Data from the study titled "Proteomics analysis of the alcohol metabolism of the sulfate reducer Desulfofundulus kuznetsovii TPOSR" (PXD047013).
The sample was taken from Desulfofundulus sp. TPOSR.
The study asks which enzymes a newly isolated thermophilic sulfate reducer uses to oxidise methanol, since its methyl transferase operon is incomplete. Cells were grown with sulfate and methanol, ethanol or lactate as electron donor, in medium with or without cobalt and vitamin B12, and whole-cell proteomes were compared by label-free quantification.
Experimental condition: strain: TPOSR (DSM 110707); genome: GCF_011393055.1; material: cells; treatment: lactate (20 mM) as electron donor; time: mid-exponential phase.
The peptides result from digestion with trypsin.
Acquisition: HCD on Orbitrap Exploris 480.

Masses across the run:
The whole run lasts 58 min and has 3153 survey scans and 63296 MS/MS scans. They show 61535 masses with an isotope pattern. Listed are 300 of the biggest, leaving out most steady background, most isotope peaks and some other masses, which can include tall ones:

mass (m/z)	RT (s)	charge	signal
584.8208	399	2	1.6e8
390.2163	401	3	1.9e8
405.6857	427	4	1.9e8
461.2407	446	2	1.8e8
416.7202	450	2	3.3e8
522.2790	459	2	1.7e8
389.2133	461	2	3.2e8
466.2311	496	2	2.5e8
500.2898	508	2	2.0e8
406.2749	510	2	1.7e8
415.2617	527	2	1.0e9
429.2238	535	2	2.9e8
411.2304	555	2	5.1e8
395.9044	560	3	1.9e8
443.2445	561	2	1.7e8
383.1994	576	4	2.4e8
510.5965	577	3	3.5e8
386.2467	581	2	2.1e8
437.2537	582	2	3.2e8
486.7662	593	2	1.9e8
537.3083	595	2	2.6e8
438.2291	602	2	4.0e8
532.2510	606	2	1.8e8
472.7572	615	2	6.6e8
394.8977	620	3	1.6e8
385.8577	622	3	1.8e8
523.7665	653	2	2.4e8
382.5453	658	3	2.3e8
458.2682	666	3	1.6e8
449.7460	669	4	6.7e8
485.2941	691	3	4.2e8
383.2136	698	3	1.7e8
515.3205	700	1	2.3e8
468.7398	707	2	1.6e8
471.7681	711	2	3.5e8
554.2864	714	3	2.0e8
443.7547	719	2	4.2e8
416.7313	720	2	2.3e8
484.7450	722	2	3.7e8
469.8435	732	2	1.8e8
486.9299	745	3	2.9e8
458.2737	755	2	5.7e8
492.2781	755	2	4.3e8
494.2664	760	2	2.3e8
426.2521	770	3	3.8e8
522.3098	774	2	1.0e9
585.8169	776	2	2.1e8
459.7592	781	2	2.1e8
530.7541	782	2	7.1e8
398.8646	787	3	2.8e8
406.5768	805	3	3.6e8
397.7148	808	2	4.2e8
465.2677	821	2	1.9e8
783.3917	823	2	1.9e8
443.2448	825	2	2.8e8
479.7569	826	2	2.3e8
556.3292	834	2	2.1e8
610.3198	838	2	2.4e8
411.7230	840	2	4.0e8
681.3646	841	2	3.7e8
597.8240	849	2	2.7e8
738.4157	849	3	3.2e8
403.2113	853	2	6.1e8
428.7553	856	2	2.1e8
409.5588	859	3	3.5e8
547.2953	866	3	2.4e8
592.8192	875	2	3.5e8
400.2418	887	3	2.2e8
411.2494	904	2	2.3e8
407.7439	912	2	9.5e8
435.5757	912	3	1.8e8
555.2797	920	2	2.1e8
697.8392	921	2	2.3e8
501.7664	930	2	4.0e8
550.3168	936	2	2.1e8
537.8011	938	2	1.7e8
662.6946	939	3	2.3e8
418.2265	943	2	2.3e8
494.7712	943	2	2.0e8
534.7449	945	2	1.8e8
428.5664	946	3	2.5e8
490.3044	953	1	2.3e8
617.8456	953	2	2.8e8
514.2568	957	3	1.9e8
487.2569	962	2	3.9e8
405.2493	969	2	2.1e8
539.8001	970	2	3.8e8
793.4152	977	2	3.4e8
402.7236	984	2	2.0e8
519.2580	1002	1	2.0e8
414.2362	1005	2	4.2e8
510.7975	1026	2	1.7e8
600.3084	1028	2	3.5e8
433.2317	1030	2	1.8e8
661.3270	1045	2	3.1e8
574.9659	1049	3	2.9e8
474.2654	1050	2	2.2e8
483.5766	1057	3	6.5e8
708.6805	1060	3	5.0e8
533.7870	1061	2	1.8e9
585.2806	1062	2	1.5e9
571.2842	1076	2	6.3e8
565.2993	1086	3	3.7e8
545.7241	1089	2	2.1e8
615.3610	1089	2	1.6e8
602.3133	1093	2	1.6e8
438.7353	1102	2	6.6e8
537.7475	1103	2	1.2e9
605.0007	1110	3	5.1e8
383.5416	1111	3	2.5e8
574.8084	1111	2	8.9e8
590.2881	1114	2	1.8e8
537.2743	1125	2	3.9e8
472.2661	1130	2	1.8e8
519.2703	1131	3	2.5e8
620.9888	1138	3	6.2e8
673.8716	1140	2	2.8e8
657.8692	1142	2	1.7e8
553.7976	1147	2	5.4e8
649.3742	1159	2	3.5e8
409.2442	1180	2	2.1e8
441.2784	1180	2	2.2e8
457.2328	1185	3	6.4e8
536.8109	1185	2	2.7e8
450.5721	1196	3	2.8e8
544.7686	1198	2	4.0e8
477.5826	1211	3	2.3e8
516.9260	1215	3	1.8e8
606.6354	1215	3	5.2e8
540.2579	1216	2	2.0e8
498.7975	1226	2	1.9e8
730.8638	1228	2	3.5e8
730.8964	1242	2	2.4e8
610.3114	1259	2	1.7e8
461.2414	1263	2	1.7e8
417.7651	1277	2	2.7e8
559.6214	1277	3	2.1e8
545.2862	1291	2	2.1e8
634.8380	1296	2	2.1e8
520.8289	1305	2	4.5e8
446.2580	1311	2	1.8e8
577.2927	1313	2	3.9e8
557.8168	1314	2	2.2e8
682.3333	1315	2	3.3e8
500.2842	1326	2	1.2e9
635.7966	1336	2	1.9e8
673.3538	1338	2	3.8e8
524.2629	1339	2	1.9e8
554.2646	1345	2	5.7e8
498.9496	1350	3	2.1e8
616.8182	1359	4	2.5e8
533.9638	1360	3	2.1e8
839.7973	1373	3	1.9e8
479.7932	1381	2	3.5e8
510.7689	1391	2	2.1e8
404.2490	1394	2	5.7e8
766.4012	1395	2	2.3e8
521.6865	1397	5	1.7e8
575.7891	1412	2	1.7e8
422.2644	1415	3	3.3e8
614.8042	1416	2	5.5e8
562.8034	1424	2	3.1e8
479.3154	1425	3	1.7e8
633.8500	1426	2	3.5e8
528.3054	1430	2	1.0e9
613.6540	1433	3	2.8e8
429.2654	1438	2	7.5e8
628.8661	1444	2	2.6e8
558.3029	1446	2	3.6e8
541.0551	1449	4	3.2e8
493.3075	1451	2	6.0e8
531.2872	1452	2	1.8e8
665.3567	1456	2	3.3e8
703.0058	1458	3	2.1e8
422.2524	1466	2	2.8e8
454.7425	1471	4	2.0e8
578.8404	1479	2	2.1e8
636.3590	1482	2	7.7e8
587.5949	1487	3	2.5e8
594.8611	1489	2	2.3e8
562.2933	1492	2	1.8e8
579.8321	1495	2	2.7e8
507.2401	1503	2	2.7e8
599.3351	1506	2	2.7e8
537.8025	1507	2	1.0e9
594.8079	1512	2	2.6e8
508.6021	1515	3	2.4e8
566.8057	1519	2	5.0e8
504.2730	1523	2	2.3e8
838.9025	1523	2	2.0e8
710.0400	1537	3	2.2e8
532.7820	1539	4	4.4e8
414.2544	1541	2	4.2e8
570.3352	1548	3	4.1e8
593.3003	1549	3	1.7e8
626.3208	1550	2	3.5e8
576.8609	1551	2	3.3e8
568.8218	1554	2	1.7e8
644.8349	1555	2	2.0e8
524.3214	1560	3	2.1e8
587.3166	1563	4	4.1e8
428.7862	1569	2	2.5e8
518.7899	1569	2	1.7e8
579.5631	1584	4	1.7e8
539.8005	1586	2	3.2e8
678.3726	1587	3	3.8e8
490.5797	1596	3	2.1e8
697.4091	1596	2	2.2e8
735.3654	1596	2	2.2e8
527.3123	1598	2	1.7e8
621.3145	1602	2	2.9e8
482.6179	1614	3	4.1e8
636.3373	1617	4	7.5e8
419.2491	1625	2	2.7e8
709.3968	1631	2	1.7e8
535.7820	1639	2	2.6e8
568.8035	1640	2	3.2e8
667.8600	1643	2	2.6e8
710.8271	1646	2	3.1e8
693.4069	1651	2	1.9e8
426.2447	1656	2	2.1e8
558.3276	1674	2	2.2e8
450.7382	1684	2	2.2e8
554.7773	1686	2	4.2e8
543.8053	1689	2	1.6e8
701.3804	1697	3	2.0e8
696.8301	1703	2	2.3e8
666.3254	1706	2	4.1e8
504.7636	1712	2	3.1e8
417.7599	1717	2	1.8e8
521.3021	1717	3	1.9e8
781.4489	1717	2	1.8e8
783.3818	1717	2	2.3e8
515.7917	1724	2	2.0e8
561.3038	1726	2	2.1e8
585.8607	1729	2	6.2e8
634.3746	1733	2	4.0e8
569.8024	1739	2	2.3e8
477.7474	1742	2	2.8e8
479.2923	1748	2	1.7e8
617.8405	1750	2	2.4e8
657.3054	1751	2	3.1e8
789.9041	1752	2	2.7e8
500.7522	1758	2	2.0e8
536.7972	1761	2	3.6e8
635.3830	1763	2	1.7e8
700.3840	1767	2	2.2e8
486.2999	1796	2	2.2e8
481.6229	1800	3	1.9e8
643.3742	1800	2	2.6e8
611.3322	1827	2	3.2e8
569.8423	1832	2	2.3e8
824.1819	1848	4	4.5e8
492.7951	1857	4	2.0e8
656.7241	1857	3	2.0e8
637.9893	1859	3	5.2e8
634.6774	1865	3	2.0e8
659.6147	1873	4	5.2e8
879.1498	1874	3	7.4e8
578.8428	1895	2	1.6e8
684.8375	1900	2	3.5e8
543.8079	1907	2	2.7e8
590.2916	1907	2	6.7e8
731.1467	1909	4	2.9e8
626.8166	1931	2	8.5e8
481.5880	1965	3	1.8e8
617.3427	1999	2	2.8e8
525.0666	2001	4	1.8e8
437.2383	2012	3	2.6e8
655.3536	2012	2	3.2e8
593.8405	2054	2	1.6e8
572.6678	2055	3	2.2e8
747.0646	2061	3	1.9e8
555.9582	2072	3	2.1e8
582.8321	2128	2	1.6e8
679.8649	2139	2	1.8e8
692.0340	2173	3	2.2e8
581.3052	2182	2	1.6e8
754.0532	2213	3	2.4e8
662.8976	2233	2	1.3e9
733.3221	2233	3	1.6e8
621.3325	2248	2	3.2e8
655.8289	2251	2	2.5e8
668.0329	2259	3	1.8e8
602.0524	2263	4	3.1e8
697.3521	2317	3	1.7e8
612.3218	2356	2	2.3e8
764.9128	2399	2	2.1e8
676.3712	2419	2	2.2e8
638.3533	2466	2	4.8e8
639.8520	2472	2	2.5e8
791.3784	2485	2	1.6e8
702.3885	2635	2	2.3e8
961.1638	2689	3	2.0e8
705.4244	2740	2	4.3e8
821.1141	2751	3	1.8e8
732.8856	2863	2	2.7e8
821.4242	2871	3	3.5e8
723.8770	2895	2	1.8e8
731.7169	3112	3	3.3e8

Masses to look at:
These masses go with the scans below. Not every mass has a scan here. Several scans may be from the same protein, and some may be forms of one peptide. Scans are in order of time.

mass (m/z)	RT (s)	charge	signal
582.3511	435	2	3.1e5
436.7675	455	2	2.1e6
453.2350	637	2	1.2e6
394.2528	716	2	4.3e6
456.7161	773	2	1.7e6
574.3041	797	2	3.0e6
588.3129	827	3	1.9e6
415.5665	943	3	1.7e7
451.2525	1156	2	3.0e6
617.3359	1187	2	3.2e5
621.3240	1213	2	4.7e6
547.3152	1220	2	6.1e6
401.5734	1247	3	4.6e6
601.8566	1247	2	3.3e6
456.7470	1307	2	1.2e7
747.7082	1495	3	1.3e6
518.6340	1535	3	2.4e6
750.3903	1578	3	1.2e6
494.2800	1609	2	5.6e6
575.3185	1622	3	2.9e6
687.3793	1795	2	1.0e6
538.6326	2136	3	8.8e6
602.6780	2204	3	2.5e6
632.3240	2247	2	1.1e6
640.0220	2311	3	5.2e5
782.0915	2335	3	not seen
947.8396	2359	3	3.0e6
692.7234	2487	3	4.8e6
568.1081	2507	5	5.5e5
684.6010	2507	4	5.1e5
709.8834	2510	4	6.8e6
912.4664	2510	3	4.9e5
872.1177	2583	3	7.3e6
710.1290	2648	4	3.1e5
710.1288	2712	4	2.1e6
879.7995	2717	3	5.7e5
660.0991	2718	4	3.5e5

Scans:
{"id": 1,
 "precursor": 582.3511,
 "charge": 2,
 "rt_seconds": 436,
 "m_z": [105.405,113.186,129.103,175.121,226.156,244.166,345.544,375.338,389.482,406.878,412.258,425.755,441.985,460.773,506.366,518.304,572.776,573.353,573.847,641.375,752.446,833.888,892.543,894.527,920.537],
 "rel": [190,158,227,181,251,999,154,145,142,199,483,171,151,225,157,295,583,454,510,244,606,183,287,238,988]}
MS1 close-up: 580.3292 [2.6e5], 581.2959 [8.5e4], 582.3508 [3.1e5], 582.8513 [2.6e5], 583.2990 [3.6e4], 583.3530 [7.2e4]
Top hit: no peptide assigned

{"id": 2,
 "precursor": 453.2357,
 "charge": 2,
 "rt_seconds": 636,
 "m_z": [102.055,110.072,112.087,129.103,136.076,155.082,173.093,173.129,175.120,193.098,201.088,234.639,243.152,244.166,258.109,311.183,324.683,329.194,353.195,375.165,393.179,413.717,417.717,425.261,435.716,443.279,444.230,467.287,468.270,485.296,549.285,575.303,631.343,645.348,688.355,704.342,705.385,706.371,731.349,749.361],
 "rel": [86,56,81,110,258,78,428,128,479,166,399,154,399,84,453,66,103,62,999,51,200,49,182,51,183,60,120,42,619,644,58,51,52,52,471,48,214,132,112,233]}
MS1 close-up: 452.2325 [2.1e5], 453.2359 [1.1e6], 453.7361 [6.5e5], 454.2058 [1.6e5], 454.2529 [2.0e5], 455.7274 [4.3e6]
Top hit: AEGYPGRR [near certain]
Protein: Serine hydroxymethyltransferase (glyA, A0A1M6HMU9, Desulfofundulus thermosubterraneus)
Fragment assignments:
102.055 imm(E)
112.087 imm(R-NH3)
136.076 imm(Y)
155.082 internal PG
173.093 a2
175.120 y1
201.088 b2
234.639 y4-NH3²⁺
243.152 y4²⁺
258.109 b3
311.183 internal PGR
324.683 y5²⁺
353.195 y6²⁺
375.165 internal GYPG
417.717 y7²⁺
444.230 prec-H2O²⁺
467.287 y4-H2O
468.270 y4-NH3
485.296 y4
688.355 y6-NH3
705.385 y6
731.349 b7

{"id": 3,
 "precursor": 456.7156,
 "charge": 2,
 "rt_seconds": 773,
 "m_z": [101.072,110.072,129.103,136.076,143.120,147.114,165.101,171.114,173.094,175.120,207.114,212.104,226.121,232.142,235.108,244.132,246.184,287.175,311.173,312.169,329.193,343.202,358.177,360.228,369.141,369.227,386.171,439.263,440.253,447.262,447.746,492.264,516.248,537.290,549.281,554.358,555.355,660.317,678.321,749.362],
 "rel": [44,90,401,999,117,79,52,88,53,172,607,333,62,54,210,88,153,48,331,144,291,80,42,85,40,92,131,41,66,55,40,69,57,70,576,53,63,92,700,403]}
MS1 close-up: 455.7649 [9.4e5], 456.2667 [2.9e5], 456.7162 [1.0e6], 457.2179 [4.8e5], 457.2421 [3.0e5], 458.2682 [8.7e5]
Top hit: YAEGYPGR [near certain]
Protein: Serine hydroxymethyltransferase (glyA, A0A1M6HMU9, Desulfofundulus thermosubterraneus)
Fragment assignments:
136.076 imm(Y)
175.120 y1
207.114 a2
232.142 y2
235.108 b2
312.169 y3-NH3
329.193 y3
492.264 y4
549.281 y5
660.317 y6-H2O
678.321 y6
749.362 y7

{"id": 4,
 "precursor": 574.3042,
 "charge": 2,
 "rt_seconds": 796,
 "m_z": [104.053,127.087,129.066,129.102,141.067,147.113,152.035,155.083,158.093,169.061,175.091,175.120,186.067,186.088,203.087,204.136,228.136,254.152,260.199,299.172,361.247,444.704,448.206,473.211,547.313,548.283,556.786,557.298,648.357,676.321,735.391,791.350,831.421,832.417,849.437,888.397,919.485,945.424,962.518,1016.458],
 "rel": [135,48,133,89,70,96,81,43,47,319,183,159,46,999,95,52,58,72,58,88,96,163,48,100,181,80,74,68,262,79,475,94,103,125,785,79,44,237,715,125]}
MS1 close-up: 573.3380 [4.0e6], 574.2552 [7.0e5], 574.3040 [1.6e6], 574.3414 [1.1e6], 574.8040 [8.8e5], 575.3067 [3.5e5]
Top hit: GQLNSTGETLK [near certain]
Protein: DNA polymerase III subunit alpha (SAMN02745219_02804, A0A1M6K7D6, Desulfofundulus thermosubterraneus)
Fragment assignments:
129.102 y1-H2O
147.113 y1
158.093 a2
169.061 b2-NH3
186.088 b2
228.136 internal LN
260.199 y2
299.172 b3
361.247 y3
547.313 y5
648.357 y6
735.391 y7
831.421 y8-H2O
832.417 y8-NH3
849.437 y8
888.397 b9
962.518 y9

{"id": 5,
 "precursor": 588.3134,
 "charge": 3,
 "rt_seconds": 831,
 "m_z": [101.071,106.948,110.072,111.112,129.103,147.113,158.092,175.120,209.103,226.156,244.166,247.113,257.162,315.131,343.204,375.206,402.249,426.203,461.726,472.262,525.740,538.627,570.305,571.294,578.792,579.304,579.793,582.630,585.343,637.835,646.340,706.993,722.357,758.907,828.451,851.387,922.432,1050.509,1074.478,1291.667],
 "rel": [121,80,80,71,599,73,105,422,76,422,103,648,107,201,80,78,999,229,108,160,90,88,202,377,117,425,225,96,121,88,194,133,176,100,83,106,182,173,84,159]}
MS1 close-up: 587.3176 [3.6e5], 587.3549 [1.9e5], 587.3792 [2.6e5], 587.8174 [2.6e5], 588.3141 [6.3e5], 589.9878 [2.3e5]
Top hit: LRHEADEAQKIPKPM [very likely]
Protein: Uncharacterized protein (SAMN02745219_00898, A0A1M6DG44, Desulfofundulus thermosubterraneus)
Fragment assignments:
101.071 imm(Q)
110.072 imm(H)
247.113 y2
375.206 y3
426.203 b7²⁺
461.726 b8²⁺
472.262 y4
582.630 prec-NH3³⁺
585.343 y5
637.835 b11-NH3²⁺
646.340 b11²⁺
722.357 b6
758.907 b13²⁺
851.387 b7
922.432 b8
1050.509 b9
1291.667 b11

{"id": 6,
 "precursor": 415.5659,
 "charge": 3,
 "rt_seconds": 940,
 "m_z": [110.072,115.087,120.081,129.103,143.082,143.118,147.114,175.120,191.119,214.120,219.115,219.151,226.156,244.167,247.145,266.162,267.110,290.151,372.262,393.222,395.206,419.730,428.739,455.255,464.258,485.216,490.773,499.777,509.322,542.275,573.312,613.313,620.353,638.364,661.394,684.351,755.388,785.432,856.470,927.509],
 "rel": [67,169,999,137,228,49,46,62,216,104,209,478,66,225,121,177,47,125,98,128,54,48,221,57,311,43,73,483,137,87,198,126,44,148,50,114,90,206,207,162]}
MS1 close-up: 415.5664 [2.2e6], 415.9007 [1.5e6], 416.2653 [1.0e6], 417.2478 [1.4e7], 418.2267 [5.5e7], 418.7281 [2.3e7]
Top hit: VFAAAFEHKPK [near certain]
Protein: Serine hydroxymethyltransferase (glyA, A0A1M6HMU9, Desulfofundulus thermosubterraneus)
Fragment assignments:
110.072 imm(H)
115.087 internal AA-CO
120.081 imm(F)
129.103 y1-H2O
143.082 internal AA
147.114 y1
191.119 internal FA-CO
214.120 internal AAA
219.115 internal FA
219.151 a2
226.156 y2-H2O
244.167 y2
247.145 b2
266.162 internal HK
267.110 internal EH
290.151 internal FAA
372.262 y3
393.222 y6²⁺
395.206 internal EHK
419.730 y7-H2O²⁺
428.739 y7²⁺
455.255 y8-H2O²⁺
464.258 y8²⁺
485.216 internal AFEH
490.773 y9-H2O²⁺
499.777 y9²⁺
509.322 y4
542.275 internal FEHK
573.312 y10²⁺
620.353 y5-H2O
638.364 y5
785.432 y6
856.470 y7
927.509 y8

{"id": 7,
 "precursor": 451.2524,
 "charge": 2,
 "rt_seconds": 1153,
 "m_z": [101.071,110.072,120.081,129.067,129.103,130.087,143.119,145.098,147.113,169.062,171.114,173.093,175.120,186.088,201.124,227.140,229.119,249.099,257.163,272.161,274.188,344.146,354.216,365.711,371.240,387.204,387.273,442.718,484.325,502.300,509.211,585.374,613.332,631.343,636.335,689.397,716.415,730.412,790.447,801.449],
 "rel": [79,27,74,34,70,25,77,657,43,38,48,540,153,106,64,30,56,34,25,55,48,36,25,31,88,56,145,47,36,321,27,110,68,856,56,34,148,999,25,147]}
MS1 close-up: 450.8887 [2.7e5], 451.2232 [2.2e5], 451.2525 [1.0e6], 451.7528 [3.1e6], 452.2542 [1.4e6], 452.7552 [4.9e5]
Top hit: GQMTLPVR [toss-up] / GQMTIPVR [toss-up]
Protein: AbrB/MazE/SpoVT family DNA-binding domain-containing protein (GFC01_04595, A0A6N7IPM4, Desulfofundulus thermobenzoicus)
Fragment assignments (first sequence):
101.071 imm(Q)
169.062 b2-NH3
175.120 y1
186.088 b2
257.163 y2-NH3
274.188 y2
354.216 y3-NH3
371.240 y3
484.325 y4
585.374 y5
716.415 y6

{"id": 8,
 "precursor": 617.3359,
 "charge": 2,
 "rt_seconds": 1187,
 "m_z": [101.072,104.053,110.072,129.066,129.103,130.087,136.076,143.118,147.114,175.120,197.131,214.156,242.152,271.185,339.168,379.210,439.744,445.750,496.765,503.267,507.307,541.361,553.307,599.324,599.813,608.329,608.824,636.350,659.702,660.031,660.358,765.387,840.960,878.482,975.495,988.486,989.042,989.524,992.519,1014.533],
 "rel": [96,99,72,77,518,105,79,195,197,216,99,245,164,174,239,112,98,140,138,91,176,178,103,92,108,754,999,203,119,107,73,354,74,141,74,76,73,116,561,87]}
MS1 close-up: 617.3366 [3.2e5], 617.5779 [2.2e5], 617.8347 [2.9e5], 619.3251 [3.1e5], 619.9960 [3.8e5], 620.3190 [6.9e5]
Top hit: not identified

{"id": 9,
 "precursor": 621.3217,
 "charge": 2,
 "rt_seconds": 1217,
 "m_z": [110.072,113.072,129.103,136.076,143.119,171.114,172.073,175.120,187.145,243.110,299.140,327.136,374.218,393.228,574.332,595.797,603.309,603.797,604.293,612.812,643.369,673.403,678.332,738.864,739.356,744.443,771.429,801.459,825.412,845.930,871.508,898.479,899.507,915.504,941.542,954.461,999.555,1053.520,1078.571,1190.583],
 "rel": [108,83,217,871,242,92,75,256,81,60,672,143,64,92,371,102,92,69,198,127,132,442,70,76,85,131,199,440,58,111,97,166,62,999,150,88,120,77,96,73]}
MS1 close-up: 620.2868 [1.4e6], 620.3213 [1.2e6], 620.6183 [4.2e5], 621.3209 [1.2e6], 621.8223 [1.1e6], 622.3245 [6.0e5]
Top hit: NGEGIQHIAFR [very likely]
Protein: Methylmalonyl-CoA epimerase (SAMN02745219_00418, A0A1M6BJE1, Desulfofundulus thermosubterraneus)
Fragment assignments:
110.072 imm(H)
172.073 b2
175.120 y1
393.228 y3
612.812 prec-NH3²⁺
643.369 y5
771.429 y6
941.542 y8

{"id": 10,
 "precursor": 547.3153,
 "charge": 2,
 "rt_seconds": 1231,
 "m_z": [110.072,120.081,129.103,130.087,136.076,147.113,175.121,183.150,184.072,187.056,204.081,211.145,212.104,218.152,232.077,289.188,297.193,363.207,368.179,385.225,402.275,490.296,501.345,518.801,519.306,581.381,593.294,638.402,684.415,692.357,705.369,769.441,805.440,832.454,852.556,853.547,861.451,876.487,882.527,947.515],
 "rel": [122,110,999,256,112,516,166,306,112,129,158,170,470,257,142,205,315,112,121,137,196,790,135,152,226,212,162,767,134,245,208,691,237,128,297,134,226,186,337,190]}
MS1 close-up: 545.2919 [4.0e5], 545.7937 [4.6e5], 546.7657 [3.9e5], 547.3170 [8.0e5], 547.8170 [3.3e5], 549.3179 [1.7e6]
Top hit: GGPLMHVIAAK [near certain]
Protein: Serine hydroxymethyltransferase (glyA, A0A1M6HMU9, Desulfofundulus thermosubterraneus)
Fragment assignments:
110.072 imm(H)
129.103 y1-H2O
130.087 y1-NH3
147.113 y1
183.150 internal PL-CO
211.145 internal PL
212.104 b3
218.152 y2
289.188 y3
368.179 internal MHV
385.225 y7²⁺
402.275 y4
490.296 y9²⁺
501.345 y5
518.801 y10²⁺
593.294 b6
638.402 y6
692.357 b7
769.441 y7
805.440 b8
876.487 b9
882.527 y8
947.515 b10

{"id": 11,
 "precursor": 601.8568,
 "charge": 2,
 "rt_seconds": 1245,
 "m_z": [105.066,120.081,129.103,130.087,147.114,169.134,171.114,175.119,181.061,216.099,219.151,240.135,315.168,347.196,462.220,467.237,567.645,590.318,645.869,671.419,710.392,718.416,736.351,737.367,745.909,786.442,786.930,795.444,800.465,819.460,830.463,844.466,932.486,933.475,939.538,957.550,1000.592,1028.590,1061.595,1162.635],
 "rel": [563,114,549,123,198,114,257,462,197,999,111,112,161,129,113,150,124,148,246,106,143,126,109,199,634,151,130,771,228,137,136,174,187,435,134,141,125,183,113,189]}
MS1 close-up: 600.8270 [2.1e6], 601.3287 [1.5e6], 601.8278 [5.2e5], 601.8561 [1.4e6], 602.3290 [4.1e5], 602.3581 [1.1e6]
Top hit: VFREQLALAR [near certain]
Protein: TatD DNase family protein (SAMN02745219_02115, A0A1M6HVH7, Desulfofundulus thermosubterraneus)
Fragment assignments:
120.081 imm(F)
175.119 y1
219.151 a2
671.419 y6
800.465 y7
844.466 b7
939.538 b8-H2O
957.550 b8
1000.592 a9
1028.590 b9

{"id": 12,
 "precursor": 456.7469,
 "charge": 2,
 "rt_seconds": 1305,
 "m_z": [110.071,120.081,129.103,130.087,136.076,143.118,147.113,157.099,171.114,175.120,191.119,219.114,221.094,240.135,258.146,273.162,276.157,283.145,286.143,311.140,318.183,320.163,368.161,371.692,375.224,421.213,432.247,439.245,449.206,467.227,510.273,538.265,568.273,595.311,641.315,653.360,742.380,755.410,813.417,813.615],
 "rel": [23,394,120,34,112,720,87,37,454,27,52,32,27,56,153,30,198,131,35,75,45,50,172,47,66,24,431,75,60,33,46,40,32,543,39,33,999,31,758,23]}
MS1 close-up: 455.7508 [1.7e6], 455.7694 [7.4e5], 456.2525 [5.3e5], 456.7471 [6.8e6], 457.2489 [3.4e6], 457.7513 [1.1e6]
Top hit: VAFYGVEK [near certain]
Protein: Serine hydroxymethyltransferase (glyA, A0A1M6HMU9, Desulfofundulus thermosubterraneus)
Fragment assignments:
120.081 imm(F)
129.103 y1-H2O
130.087 y1-NH3
136.076 imm(Y)
143.118 a2
147.113 y1
157.099 internal GV
171.114 b2
191.119 internal AF-CO
219.114 internal AF
221.094 internal YG
258.146 y2-H2O
276.157 y2
283.145 internal FY-CO
286.143 internal GVE
311.140 internal FY
318.183 b3
320.163 internal YGV
368.161 internal FYG
371.692 y6²⁺
375.224 y3
432.247 y4
449.206 internal YGVE
510.273 a5
538.265 b5
595.311 y5
742.380 y6
813.417 y7

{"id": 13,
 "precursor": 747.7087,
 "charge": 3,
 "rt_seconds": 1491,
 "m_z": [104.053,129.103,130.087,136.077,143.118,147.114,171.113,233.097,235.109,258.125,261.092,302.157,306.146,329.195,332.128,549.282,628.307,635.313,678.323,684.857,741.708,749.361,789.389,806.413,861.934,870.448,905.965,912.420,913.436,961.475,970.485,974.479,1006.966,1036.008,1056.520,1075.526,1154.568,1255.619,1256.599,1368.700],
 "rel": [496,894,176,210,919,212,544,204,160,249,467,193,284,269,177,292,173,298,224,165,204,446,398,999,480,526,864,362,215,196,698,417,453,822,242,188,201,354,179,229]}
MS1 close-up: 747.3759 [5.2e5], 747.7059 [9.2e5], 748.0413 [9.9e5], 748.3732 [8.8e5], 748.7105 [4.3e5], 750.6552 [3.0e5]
Relative to scan 3, the neutral mass is about 1328.69 Da heavier. Recurring here: that scan's y3, y5, y6 and y7.
Top hit: AVMEAQGSVLTNKYAEGYPGR [near certain]
Protein: Serine hydroxymethyltransferase (glyA, A0A1M6HMU9, Desulfofundulus thermosubterraneus)
Fragment assignments:
104.053 imm(M)
136.077 imm(Y)
143.118 a2
171.113 b2
233.097 internal ME-CO
235.109 internal YA
261.092 internal ME
302.157 b3
329.195 y3
332.128 internal MEA
549.282 y5
628.307 y11²⁺
678.323 y6
684.857 y12²⁺
741.708 prec-H2O³⁺
749.361 y7
806.413 y15²⁺
861.934 y16-NH3²⁺
870.448 y16²⁺
905.965 y17²⁺
912.420 y8
961.475 y18-H2O²⁺
970.485 y18²⁺
1036.008 y19²⁺
1154.568 y10
1255.619 y11
1368.700 y12

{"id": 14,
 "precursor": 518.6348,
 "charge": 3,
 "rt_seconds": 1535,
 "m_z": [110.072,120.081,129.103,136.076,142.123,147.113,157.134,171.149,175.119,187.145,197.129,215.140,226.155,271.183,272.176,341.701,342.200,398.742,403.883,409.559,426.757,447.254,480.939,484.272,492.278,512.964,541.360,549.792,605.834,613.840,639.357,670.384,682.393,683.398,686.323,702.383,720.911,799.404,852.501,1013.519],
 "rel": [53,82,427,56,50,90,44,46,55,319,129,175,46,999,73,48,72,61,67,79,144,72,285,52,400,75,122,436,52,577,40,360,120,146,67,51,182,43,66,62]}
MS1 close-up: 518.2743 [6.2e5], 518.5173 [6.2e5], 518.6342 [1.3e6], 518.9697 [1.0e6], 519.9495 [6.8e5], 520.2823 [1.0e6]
Top hit: ITIKDMPVDLRPR [near certain]
Protein: DNA replication and repair protein RadC (SAMN02745219_01495, A0A1M6FJS8, Desulfofundulus thermosubterraneus)
Fragment assignments:
175.119 y1
187.145 a2
197.129 b2-H2O
215.140 b2
271.183 y4²⁺
272.176 y2
426.757 y7²⁺
447.254 y11³⁺
480.939 y12³⁺
492.278 y8²⁺
512.964 prec-NH3³⁺
541.360 y4
549.792 y9²⁺
613.840 y10²⁺
639.357 y5-NH3
670.384 y11²⁺
702.383 b6
720.911 y12²⁺
852.501 y7

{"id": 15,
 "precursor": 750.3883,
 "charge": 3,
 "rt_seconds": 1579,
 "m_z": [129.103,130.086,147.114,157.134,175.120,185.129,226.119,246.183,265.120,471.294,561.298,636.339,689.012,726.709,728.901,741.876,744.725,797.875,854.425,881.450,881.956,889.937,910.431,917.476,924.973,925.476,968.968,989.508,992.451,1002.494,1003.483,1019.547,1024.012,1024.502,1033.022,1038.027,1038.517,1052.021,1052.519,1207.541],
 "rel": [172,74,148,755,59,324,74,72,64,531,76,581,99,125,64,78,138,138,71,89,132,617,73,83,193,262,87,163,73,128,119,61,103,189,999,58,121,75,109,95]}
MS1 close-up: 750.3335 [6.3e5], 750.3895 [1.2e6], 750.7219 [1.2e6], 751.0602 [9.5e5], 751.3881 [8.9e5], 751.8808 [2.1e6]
Top hit: ALSESSELRELYERDPQVK [very likely]
Protein: DNA polymerase III subunit alpha (SAMN02745219_02804, A0A1M6K7D6, Desulfofundulus thermosubterraneus)
Fragment assignments:
129.103 y1-H2O
130.086 y1-NH3
147.114 y1
157.134 a2
185.129 b2
226.119 internal PQ
246.183 y2
471.294 y4
689.012 y17³⁺
726.709 y18³⁺
744.725 prec-NH3³⁺
889.937 b15²⁺
924.973 y15²⁺
925.476 y15²⁺ 13C
989.508 y16²⁺
1002.494 b17²⁺
1024.012 y17-H2O²⁺
1024.502 y17-NH3²⁺
1033.022 y17²⁺
1052.021 b18²⁺
1052.519 b18²⁺ 13C

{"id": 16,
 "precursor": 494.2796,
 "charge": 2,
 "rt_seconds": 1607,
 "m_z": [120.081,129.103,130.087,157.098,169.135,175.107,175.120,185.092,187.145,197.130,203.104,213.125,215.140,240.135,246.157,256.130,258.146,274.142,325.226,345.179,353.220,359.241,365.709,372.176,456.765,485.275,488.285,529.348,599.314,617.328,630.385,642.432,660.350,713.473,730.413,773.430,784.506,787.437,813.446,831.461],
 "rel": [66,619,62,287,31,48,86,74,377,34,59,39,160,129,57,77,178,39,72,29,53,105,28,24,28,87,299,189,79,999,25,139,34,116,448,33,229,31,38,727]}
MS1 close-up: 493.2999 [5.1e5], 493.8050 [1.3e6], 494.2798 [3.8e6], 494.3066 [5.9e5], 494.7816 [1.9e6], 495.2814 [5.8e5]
Top hit: GVTLEELAR [near certain]
Protein: TatD DNase family protein (SAMN02745219_02115, A0A1M6HVH7, Desulfofundulus thermosubterraneus)
Fragment assignments:
129.103 a2
157.098 b2
175.120 y1
187.145 internal TL-CO
197.130 internal TL-H2O
215.140 internal TL
240.135 b3-H2O
246.157 y2
258.146 b3
353.220 b4-H2O
359.241 y3
365.709 y6²⁺
372.176 internal LEE
456.765 y8-H2O²⁺
485.275 prec-H2O²⁺
488.285 y4
599.314 y5-H2O
617.328 y5
730.413 y6
813.446 b8
831.461 y7
Another precursor seems to contribute: TTAALGLALR (2+), giving b2 203.104, b3 274.142, b4 345.179, y5 529.348, y6 642.432, y7 713.473, y8 784.506

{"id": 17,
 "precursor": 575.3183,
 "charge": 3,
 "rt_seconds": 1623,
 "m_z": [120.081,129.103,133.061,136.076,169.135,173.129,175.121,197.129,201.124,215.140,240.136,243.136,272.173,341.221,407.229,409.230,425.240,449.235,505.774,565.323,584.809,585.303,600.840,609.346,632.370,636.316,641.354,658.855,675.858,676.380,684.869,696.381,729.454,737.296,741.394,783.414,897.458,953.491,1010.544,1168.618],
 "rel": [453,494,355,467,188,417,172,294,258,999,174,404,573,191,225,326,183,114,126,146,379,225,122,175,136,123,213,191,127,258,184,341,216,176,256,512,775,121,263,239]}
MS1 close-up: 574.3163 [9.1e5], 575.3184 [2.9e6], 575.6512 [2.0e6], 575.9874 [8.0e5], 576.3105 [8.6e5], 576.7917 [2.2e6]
Top hit: EIISIGTLNSSTVHPR [near certain]
Protein: DNA replication and repair protein RadC (SAMN02745219_01495, A0A1M6FJS8, Desulfofundulus thermosubterraneus)
Fragment assignments:
173.129 internal IS-CO
175.121 y1
201.124 internal IS
215.140 a2
243.136 b2
272.173 y2
409.230 y3
425.240 b4-H2O
449.235 y8²⁺
505.774 y9²⁺
584.809 y11²⁺
609.346 y5
641.354 y12²⁺
675.858 y13-H2O²⁺
684.869 y13²⁺
696.381 y6
783.414 y7
897.458 y8
1010.544 y9
1168.618 y11

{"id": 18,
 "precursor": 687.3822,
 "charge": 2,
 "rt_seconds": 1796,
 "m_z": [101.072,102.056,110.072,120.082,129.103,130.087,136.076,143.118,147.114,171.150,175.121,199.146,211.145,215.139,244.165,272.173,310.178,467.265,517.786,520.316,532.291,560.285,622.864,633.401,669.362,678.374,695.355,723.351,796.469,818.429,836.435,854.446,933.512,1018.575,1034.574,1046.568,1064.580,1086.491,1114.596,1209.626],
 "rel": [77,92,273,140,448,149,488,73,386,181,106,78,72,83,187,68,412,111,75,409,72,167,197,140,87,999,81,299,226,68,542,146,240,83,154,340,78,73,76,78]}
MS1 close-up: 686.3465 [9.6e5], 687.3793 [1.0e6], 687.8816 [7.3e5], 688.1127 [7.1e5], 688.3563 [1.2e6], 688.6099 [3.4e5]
Top hit: EPLTHYLPLYK [near certain]
Protein: a variant or close relative of DNA polymerase III subunit alpha (SAMN02745219_02804, A0A1M6K7D6, Desulfofundulus thermosubterraneus)
Fragment assignments:
102.056 a1
110.072 imm(H)
129.103 y1-H2O
130.087 y1-NH3
136.076 imm(Y)
147.114 y1
211.145 internal PL
215.139 internal LT
310.178 y2
467.265 y7²⁺
517.786 y8²⁺
520.316 y4
560.285 b5-H2O
622.864 y10²⁺
633.401 y5
678.374 prec-H2O²⁺
723.351 b6-H2O
796.469 y6
836.435 b7-H2O
854.446 b7
1034.574 y8
1046.568 b9-H2O
1064.580 b9
1209.626 b10-H2O

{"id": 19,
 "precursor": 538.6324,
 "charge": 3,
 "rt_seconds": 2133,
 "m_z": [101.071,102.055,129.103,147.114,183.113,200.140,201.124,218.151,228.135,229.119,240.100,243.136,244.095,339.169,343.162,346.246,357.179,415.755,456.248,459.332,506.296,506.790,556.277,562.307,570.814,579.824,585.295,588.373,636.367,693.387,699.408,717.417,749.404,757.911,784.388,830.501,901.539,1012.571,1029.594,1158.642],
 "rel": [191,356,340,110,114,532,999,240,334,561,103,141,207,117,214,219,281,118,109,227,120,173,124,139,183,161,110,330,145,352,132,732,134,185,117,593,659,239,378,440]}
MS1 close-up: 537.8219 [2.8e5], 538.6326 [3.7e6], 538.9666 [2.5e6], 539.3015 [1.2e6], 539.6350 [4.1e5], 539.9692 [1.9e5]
Top hit: VENLEQALEELKAK [near certain]
Protein: Methylmalonyl-CoA epimerase (SAMN02745219_00418, A0A1M6BJE1, Desulfofundulus thermosubterraneus)
Fragment assignments:
101.071 imm(Q)
102.055 imm(E)
129.103 y1-H2O
147.114 y1
200.140 y2-H2O
201.124 a2
218.151 y2
228.135 internal NL
229.119 b2
243.136 internal LE
244.095 internal EN
339.169 internal ENL-H2O
343.162 b3
346.246 y3
357.179 internal ENL
415.755 y7²⁺
456.248 b4
459.332 y4
506.296 y9-H2O²⁺
506.790 y9-NH3²⁺
570.814 y10-H2O²⁺
579.824 y10²⁺
585.295 b5
588.373 y5
636.367 y11²⁺
693.387 y12²⁺
699.408 y6-H2O
717.417 y6
749.404 y13-NH3²⁺
757.911 y13²⁺
784.388 b7
830.501 y7
901.539 y8
1012.571 y9-NH3
1029.594 y9
1158.642 y10

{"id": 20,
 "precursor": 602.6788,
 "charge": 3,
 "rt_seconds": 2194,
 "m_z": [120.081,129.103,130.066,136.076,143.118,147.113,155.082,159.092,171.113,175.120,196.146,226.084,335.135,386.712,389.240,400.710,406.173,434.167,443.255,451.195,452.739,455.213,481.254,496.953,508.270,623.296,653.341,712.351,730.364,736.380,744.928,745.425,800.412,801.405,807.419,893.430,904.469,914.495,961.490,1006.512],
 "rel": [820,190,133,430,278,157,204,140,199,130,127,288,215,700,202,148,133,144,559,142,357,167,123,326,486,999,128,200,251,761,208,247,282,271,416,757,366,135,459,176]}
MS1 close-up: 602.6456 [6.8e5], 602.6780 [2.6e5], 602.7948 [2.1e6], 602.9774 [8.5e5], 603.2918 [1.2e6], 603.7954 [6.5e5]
Top hit: AVFPGIQGGPLMHVIAAK [toss-up]
Protein: Serine hydroxymethyltransferase (glyA, A0A1M6HMU9, Desulfofundulus thermosubterraneus), if the peptide is right
Fragment assignments:
120.081 imm(F)
129.103 y1-H2O
143.118 a2
147.113 y1
171.113 b2
496.953 y15³⁺
653.341 b13²⁺
744.928 y15²⁺
745.425 y15²⁺ 13C
Another precursor seems to contribute: ENGPALDWFR (2+), giving y1 175.120, y3 508.270, y4 623.296, y5 736.380, y6 807.419, y7 904.469, y8 961.490

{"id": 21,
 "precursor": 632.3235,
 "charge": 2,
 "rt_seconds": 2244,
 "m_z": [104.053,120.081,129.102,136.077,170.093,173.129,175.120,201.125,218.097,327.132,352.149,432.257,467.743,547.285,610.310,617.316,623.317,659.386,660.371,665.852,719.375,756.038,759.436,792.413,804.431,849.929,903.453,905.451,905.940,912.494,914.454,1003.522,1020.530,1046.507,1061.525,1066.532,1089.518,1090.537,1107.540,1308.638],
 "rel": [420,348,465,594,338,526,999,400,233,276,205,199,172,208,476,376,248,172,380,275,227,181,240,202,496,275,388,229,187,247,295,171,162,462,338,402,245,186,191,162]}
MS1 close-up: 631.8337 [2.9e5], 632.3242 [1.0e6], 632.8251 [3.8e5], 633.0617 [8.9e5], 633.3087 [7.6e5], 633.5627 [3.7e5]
Top hit: no reliable match

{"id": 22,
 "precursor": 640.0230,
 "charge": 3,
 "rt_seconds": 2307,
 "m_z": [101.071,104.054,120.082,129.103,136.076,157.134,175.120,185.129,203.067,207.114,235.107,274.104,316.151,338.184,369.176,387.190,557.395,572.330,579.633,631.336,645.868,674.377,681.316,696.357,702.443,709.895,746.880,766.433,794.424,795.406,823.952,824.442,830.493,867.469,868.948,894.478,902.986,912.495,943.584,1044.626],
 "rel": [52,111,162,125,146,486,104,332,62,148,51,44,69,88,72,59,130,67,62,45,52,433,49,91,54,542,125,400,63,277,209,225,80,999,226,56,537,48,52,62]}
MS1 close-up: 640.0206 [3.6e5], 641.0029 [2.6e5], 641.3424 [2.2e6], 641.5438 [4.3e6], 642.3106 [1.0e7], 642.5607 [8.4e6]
Top hit: IASDLAGFTLGEADLLRR [near certain]
Protein: DNA polymerase III subunit alpha (SAMN02745219_02804, A0A1M6K7D6, Desulfofundulus thermosubterraneus)
Fragment assignments:
120.082 imm(F)
157.134 a2
175.120 y1
185.129 b2
203.067 internal SD
274.104 internal ASD
316.151 internal SDL
369.176 b4-H2O
387.190 b4
557.395 y4
572.330 y10²⁺
645.868 y11²⁺
674.377 y12²⁺
709.895 y13²⁺
766.433 y14²⁺
823.952 y15²⁺
867.469 y16²⁺
894.478 y17-NH3²⁺
902.986 y17²⁺
912.495 y8-NH3

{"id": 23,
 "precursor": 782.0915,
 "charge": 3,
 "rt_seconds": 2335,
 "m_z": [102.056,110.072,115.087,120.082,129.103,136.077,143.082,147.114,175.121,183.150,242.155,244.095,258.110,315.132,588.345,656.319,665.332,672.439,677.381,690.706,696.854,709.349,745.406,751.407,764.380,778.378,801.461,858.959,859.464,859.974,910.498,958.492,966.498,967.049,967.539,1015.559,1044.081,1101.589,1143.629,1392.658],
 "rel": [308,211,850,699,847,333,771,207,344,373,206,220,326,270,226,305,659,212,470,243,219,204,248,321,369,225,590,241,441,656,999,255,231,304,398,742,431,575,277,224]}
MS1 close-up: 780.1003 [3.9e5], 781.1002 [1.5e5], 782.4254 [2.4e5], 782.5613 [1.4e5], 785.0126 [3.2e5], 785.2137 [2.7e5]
Top hit: AADGPLTTQFAKDQVEELGLLK [near certain]
Protein: DNA polymerase III subunit alpha (SAMN02745219_02804, A0A1M6K7D6, Desulfofundulus thermosubterraneus)
Fragment assignments:
102.056 imm(E)
115.087 a2
120.082 imm(F)
129.103 y1-H2O
143.082 b2
147.114 y1
244.095 internal DQ
258.110 b3
315.132 b4
672.439 y6
709.349 b8-H2O
859.974 y15²⁺
910.498 y16²⁺
967.049 y17²⁺
1015.559 y18²⁺
1044.081 y19²⁺
1101.589 y20²⁺
1143.629 y10

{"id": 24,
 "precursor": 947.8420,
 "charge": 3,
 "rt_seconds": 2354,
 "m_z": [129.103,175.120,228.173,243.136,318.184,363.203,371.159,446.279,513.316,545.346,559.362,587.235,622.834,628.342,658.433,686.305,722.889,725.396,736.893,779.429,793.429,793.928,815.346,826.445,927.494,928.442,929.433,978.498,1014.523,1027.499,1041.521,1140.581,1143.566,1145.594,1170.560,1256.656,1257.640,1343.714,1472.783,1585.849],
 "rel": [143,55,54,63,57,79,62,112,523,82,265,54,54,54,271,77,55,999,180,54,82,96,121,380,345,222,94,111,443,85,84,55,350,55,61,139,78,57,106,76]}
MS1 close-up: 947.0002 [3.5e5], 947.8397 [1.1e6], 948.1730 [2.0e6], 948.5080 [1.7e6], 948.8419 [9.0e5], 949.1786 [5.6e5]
Top hit: VKVAFLPTGDSEVELLESTTPDGPIAR [near certain]
Protein: Methylmalonyl-CoA epimerase (SAMN02745219_00418, A0A1M6BJE1, Desulfofundulus thermosubterraneus)
Fragment assignments:
175.120 y1
228.173 b2
243.136 internal EL
318.184 internal VAF
363.203 y7²⁺
371.159 internal PTGD
446.279 internal KVAF
513.316 y5
545.346 b5
587.235 internal PTGDSE
622.834 b12²⁺
628.342 y6
658.433 b6
725.396 y7
736.893 b14²⁺
793.429 b15²⁺
793.928 b15²⁺ 13C
826.445 y8
927.494 y9
1014.523 y10
1140.581 y22-NH3²⁺
1143.566 y11
1256.656 y12
1343.714 b13
1472.783 b14
1585.849 b15

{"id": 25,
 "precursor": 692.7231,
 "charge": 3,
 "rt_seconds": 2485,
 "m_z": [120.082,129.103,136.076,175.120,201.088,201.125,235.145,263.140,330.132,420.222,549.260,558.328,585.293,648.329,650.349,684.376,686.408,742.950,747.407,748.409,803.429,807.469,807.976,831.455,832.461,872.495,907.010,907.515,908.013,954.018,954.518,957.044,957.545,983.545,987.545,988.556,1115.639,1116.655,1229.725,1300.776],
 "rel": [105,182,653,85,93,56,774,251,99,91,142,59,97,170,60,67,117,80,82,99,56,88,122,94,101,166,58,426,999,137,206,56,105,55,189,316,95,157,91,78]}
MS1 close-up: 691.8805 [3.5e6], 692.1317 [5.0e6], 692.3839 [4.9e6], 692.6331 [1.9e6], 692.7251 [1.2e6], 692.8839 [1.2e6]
Top hit: YVAEEIAALKGVTLEELAR via the M+1 peak [very likely]
Protein: TatD DNase family protein (SAMN02745219_02115, A0A1M6HVH7, Desulfofundulus thermosubterraneus)
Fragment assignments:
136.076 imm(Y)
175.120 y1
235.145 a2
263.140 b2
330.132 internal AEE
558.328 y10²⁺
831.455 y7
832.461 y7 13C
907.010 y17²⁺
907.515 y17²⁺ 13C
987.545 y9
988.556 y9 13C
1115.639 y10

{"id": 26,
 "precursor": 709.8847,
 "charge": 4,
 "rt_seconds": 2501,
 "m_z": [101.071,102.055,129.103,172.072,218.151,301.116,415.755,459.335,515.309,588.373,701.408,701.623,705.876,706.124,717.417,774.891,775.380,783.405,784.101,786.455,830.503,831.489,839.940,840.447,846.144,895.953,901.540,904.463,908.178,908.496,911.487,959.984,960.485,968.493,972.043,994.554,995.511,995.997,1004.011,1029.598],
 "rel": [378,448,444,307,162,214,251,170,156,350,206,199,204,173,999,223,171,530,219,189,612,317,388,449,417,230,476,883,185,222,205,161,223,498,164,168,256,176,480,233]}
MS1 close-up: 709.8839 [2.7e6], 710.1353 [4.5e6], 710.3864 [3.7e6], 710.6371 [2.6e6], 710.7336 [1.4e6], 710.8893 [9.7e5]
Against scan 19, this peptide measures about 1222.63 Da heavier. Shared peaks include scan 19's y2, y4, y5, y6, y7, y7²⁺, y8 and y9.
Top hit: NGEGIQHIAFRVENLEQALEELKAK [near certain]
Protein: Methylmalonyl-CoA epimerase (SAMN02745219_00418, A0A1M6BJE1, Desulfofundulus thermosubterraneus)
Fragment assignments:
101.071 imm(Q)
102.055 imm(E)
129.103 y1-H2O
172.072 b2
218.151 y2
301.116 b3
415.755 y7²⁺
459.335 y4
515.309 y9²⁺
588.373 y5
717.417 y6
774.891 b14-NH3²⁺
783.405 b14²⁺
830.503 y7
839.940 b15²⁺
840.447 b15²⁺ 13C
846.144 y22³⁺
895.953 b16-NH3²⁺
901.540 y8
904.463 b16²⁺
959.984 b17-NH3²⁺
960.485 b17-NH3²⁺ 13C
968.493 b17²⁺
994.554 y17²⁺
1004.011 b18²⁺
1029.598 y9

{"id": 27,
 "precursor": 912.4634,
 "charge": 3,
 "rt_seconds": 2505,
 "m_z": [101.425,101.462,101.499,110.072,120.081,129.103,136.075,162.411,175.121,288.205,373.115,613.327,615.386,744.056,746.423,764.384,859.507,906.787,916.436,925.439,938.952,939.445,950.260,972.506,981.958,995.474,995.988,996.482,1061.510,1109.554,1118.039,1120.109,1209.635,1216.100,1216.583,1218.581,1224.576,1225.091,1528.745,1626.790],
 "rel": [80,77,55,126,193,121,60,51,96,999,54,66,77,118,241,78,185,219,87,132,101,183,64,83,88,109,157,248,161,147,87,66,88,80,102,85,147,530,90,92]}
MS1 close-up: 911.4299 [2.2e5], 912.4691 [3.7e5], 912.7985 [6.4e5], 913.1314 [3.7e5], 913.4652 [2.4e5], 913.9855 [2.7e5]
Top hit: FLMDRGFELVSGGTDNHLMLVDLR [very likely]
Protein: Serine hydroxymethyltransferase (glyA, A0A1M6HMU9, Desulfofundulus thermosubterraneus)
Fragment assignments:
110.072 imm(H)
120.081 imm(F)
175.121 y1
288.205 y2
613.327 y10²⁺
615.386 y5
746.423 y6
764.384 y14²⁺
859.507 y7
906.787 prec-NH3³⁺
938.952 b17²⁺
995.474 b18²⁺
996.482 b8
1109.554 b9
1216.100 b22-NH3²⁺
1224.576 b22²⁺

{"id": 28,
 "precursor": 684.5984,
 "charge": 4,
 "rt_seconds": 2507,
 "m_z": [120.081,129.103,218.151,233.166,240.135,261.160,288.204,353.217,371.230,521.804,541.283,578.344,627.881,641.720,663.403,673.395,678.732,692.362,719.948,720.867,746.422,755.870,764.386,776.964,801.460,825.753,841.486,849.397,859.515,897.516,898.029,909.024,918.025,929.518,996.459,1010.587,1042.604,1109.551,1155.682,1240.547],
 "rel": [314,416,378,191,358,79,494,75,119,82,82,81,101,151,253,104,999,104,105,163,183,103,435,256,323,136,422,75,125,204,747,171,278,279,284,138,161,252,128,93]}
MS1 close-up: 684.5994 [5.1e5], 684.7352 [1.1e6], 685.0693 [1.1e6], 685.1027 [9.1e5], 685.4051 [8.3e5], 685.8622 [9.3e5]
Same neutral mass as scan 27, in a different charge state and at about the same time. Shared peaks include scan 27's b9, y2, y6, y7 and y14²⁺.
Top hit: FLMDRGFELVSGGTDNHLMLVDLR [very likely]
Protein: Serine hydroxymethyltransferase (glyA, A0A1M6HMU9, Desulfofundulus thermosubterraneus)
Fragment assignments:
120.081 imm(F)
233.166 a2
261.160 b2
288.204 y2
692.362 y12²⁺
720.867 y13²⁺
746.422 y6
755.870 b14²⁺
764.386 y14²⁺
825.753 y22³⁺
841.486 y7-H2O
849.397 b7-H2O
859.515 y7
996.459 b8
1109.551 b9
Another precursor seems to contribute: EKLENLAVLLQGALRADAK (3+), giving y2 218.151, b3 371.230, y8 801.460, y9 929.518, b9 1010.587, y10 1042.604, y11 1155.682

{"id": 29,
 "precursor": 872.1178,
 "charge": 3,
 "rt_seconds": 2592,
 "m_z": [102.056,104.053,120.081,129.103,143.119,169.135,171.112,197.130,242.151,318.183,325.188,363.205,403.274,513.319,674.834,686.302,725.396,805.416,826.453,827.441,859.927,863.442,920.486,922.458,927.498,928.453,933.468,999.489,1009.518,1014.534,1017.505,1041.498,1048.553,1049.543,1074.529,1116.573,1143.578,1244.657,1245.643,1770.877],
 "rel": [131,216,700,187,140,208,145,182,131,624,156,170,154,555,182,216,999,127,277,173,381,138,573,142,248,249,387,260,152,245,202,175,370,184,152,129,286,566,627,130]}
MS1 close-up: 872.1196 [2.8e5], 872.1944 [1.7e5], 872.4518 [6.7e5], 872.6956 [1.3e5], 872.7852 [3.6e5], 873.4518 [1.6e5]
Against scan 24, this peptide measures about 227.17 Da lighter. Shared peaks include scan 24's y5, y7, y7²⁺, y8, y9, y10 and y11.
Top hit: VAFLPTGDSEVELLESTTPDGPIAR [very likely]
Protein: Methylmalonyl-CoA epimerase (SAMN02745219_00418, A0A1M6BJE1, Desulfofundulus thermosubterraneus)
Fragment assignments:
102.056 imm(E)
120.081 imm(F)
143.119 a2
171.112 b2
318.183 b3
363.205 y7²⁺
513.319 y5
725.396 y7
826.453 y8
927.498 y9
999.489 b10-H2O
1014.534 y10
1017.505 b10
1116.573 b11
1143.578 y11
1770.877 b17-H2O

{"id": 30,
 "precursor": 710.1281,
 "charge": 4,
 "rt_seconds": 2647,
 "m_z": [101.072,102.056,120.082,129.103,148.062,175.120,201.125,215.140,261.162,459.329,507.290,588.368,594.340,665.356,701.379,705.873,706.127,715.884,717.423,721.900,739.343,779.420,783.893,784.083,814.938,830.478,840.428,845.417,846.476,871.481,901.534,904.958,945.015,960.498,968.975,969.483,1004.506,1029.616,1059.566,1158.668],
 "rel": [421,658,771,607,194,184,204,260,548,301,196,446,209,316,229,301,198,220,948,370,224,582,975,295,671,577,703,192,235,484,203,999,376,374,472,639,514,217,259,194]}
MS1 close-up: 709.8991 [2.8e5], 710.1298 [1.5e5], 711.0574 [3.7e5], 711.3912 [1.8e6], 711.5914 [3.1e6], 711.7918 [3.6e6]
Compared with scan 26, this peptide measures about 0.97 Da heavier. Recurring here: scan 26's y4, y5, y6 and y8. Moved by the same mass, divided by the ion's charge: scan 26's b14²⁺ to 783.893, b15²⁺ to 840.428, b16²⁺ to 904.958, b17²⁺ to 968.975, b18²⁺ to 1004.506.
Top hit: N(deam)GEGIQHIAFRVENLEQALEELKAK [toss-up] / NGEGIQHIAFRVEN(deam)LEQALEELKAK [long shot] / NGEGIQ(deam)HIAFRVENLEQALEELKAK [long shot]
Protein: Methylmalonyl-CoA epimerase (SAMN02745219_00418, A0A1M6BJE1, Desulfofundulus thermosubterraneus), if the peptide is right
Fragment assignments (first sequence):
101.072 imm(Q)
102.056 imm(E)
120.082 imm(F)
129.103 y1-H2O
201.125 y2-NH3
459.329 y4
588.368 y5
705.873 prec-NH3⁴⁺
706.127 prec-NH3⁴⁺ 13C
717.423 y6
783.893 b14²⁺
840.428 b15²⁺
901.534 y8
904.958 b16²⁺
968.975 b17²⁺
969.483 b17²⁺ 13C
1004.506 b18²⁺

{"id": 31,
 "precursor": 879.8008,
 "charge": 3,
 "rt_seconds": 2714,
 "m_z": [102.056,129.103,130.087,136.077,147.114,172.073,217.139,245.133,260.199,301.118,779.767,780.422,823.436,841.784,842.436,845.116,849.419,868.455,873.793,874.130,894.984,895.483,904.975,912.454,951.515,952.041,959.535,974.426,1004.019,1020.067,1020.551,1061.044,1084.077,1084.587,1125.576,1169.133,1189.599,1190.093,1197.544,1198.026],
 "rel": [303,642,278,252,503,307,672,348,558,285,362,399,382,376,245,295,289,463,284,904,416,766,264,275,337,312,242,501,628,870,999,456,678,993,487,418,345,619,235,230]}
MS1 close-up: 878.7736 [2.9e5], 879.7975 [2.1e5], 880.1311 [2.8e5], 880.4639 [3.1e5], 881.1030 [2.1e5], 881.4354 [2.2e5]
Relative to scan 26, the neutral mass is about 199.13 Da lighter. Recurring here: that scan's b2, b3 and b18²⁺. Shifted by that mass, divided by the ion's charge: that scan's y4 to 260.199 (y2 here), y17²⁺ to 894.984 (y15²⁺ here), y22³⁺ to 779.767 (y20³⁺ here).
Top hit: NGEGIQHIAFRVENLEQALEELK [very likely]
Protein: Methylmalonyl-CoA epimerase (SAMN02745219_00418, A0A1M6BJE1, Desulfofundulus thermosubterraneus)
Fragment assignments:
102.056 imm(E)
129.103 y1-H2O
130.087 y1-NH3
147.114 y1
172.073 b2
260.199 y2
301.118 b3
779.767 y20³⁺
841.784 y22³⁺
849.419 b8
873.793 prec-H2O³⁺
874.130 prec-NH3³⁺
894.984 y15²⁺
895.483 y15²⁺ 13C
951.515 y16²⁺
1004.019 b18²⁺
1020.067 y17²⁺
1084.077 y18²⁺
1084.587 y18²⁺ 13C
1169.133 y20²⁺
1189.599 b21²⁺
1190.093 b21²⁺ 13C

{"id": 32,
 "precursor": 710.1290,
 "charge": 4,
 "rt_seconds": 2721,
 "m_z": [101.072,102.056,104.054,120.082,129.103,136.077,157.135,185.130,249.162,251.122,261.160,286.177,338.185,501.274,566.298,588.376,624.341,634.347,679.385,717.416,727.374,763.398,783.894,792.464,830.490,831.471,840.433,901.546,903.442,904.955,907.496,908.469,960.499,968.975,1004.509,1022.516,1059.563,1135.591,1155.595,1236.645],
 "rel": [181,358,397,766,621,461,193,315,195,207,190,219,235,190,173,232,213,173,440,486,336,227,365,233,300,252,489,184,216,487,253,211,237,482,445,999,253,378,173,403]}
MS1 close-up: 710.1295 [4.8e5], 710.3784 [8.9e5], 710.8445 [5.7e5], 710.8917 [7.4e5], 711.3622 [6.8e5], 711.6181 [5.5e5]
Against scan 26, the neutral mass is about 0.98 Da heavier. Recurring here: scan 26's y5, y6, y7 and y8. Shifted by that mass, divided by the ion's charge: that scan's b14²⁺ to 783.894, b15²⁺ to 840.433, b16²⁺ to 904.955, b17²⁺ to 968.975, b18²⁺ to 1004.509.
Top hit: N(deam)GEGIQHIAFRVENLEQALEELKAK [toss-up] / NGEGIQHIAFRVEN(deam)LEQALEELKAK [long shot] / NGEGIQ(deam)HIAFRVENLEQALEELKAK [long shot]
Protein: Methylmalonyl-CoA epimerase (SAMN02745219_00418, A0A1M6BJE1, Desulfofundulus thermosubterraneus)
Fragment assignments (first sequence):
101.072 imm(Q)
102.056 imm(E)
120.082 imm(F)
129.103 y1-H2O
286.177 y5-NH3²⁺
588.376 y5
717.416 y6
783.894 b14²⁺
830.490 y7
840.433 b15²⁺
901.546 y8
903.442 b9-H2O
904.955 b16²⁺
968.975 b17²⁺
1004.509 b18²⁺

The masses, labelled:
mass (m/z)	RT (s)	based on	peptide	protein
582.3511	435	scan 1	unlabelled	-
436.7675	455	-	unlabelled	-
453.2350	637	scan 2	AEGYPGRR	glyA
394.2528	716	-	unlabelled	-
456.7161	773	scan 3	YAEGYPGR	glyA
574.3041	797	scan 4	GQLNSTGETLK	DNA polymerase III subunit alpha (A0A1M6K7D6)
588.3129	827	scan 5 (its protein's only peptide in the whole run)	LRHEADEAQKIPKPM	Uncharacterized protein (A0A1M6DG44) (rests on one peptide)
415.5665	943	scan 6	VFAAAFEHKPK	glyA
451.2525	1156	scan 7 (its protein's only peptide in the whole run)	GQMTLPVR (I or L uncertain)	AbrB/MazE/SpoVT family DNA-binding domain-containing protein (A0A6N7IPM4) (rests on one peptide)
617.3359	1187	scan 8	unlabelled	-
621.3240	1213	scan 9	NGEGIQHIAFR	Methylmalonyl-CoA epimerase (A0A1M6BJE1)
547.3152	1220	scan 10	GGPLMHVIAAK	glyA
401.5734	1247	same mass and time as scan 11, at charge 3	VFREQLALAR	TatD DNase family protein (A0A1M6HVH7)
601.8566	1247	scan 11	VFREQLALAR	TatD DNase family protein (A0A1M6HVH7)
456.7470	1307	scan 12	VAFYGVEK	glyA
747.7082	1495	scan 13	AVMEAQGSVLTNKYAEGYPGR	glyA
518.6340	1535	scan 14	ITIKDMPVDLRPR	DNA replication and repair protein RadC (A0A1M6FJS8)
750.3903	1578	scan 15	ALSESSELRELYERDPQVK	DNA polymerase III subunit alpha (A0A1M6K7D6)
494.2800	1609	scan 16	GVTLEELAR	TatD DNase family protein (A0A1M6HVH7)
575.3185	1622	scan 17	EIISIGTLNSSTVHPR	DNA replication and repair protein RadC (A0A1M6FJS8)
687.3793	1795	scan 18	EPLTHYLPLYK	a variant or close relative of DNA polymerase III subunit alpha (A0A1M6K7D6)
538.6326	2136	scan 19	VENLEQALEELKAK	Methylmalonyl-CoA epimerase (A0A1M6BJE1)
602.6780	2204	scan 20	AVFPGIQGGPLMHVIAAK (uncertain)	glyA, if the peptide is right
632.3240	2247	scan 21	unlabelled	-
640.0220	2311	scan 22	IASDLAGFTLGEADLLRR	DNA polymerase III subunit alpha (A0A1M6K7D6)
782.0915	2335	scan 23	AADGPLTTQFAKDQVEELGLLK	DNA polymerase III subunit alpha (A0A1M6K7D6)
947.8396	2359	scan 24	VKVAFLPTGDSEVELLESTTPDGPIAR	Methylmalonyl-CoA epimerase (A0A1M6BJE1)
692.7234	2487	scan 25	YVAEEIAALKGVTLEELAR via the M+1 peak	TatD DNase family protein (A0A1M6HVH7)
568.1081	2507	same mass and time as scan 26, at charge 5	NGEGIQHIAFRVENLEQALEELKAK	Methylmalonyl-CoA epimerase (A0A1M6BJE1)
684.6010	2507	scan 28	FLMDRGFELVSGGTDNHLMLVDLR	glyA
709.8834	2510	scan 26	NGEGIQHIAFRVENLEQALEELKAK	Methylmalonyl-CoA epimerase (A0A1M6BJE1)
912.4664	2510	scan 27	FLMDRGFELVSGGTDNHLMLVDLR	glyA
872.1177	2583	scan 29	VAFLPTGDSEVELLESTTPDGPIAR	Methylmalonyl-CoA epimerase (A0A1M6BJE1)
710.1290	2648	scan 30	N(deam)GEGIQHIAFRVENLEQALEELKAK (uncertain)	Methylmalonyl-CoA epimerase (A0A1M6BJE1), if the peptide is right
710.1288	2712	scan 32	N(deam)GEGIQHIAFRVENLEQALEELKAK (site uncertain)	Methylmalonyl-CoA epimerase (A0A1M6BJE1)
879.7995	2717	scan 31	NGEGIQHIAFRVENLEQALEELK	Methylmalonyl-CoA epimerase (A0A1M6BJE1)
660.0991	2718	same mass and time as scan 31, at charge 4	NGEGIQHIAFRVENLEQALEELK	Methylmalonyl-CoA epimerase (A0A1M6BJE1)

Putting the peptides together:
- Scans 2, 3, 6, 10, 12, 13, 27 and 28: 7 peptides of Serine hydroxymethyltransferase (glyA, A0A1M6HMU9, Desulfofundulus thermosubterraneus). These scans cover residues 41-62, 141-148, 158-168, 259-269 and 298-321 of its 413 residues. Scan 20 may belong here too.
- Scans 4, 15, 18, 22 and 23: 5 peptides of DNA polymerase III subunit alpha (SAMN02745219_02804, A0A1M6K7D6, Desulfofundulus thermosubterraneus) or of its close relatives.
- Scans 9, 19, 24, 26, 29, 31 and 32: 6 peptides of Methylmalonyl-CoA epimerase (SAMN02745219_00418, A0A1M6BJE1, Desulfofundulus thermosubterraneus). These scans cover residues 43-69 and 74-98 of its 136 residues. Scan 30 may belong here too.
- Scans 11, 16 and 25: 3 peptides of TatD DNase family protein (SAMN02745219_02115, A0A1M6HVH7, Desulfofundulus thermosubterraneus). These scans cover residues 112-121 and 226-244 of its 277 residues.
- Scans 14 and 17: 2 peptides of DNA replication and repair protein RadC (SAMN02745219_01495, A0A1M6FJS8, Desulfofundulus thermosubterraneus). These scans cover residues 8-20 and 147-162 of its 231 residues.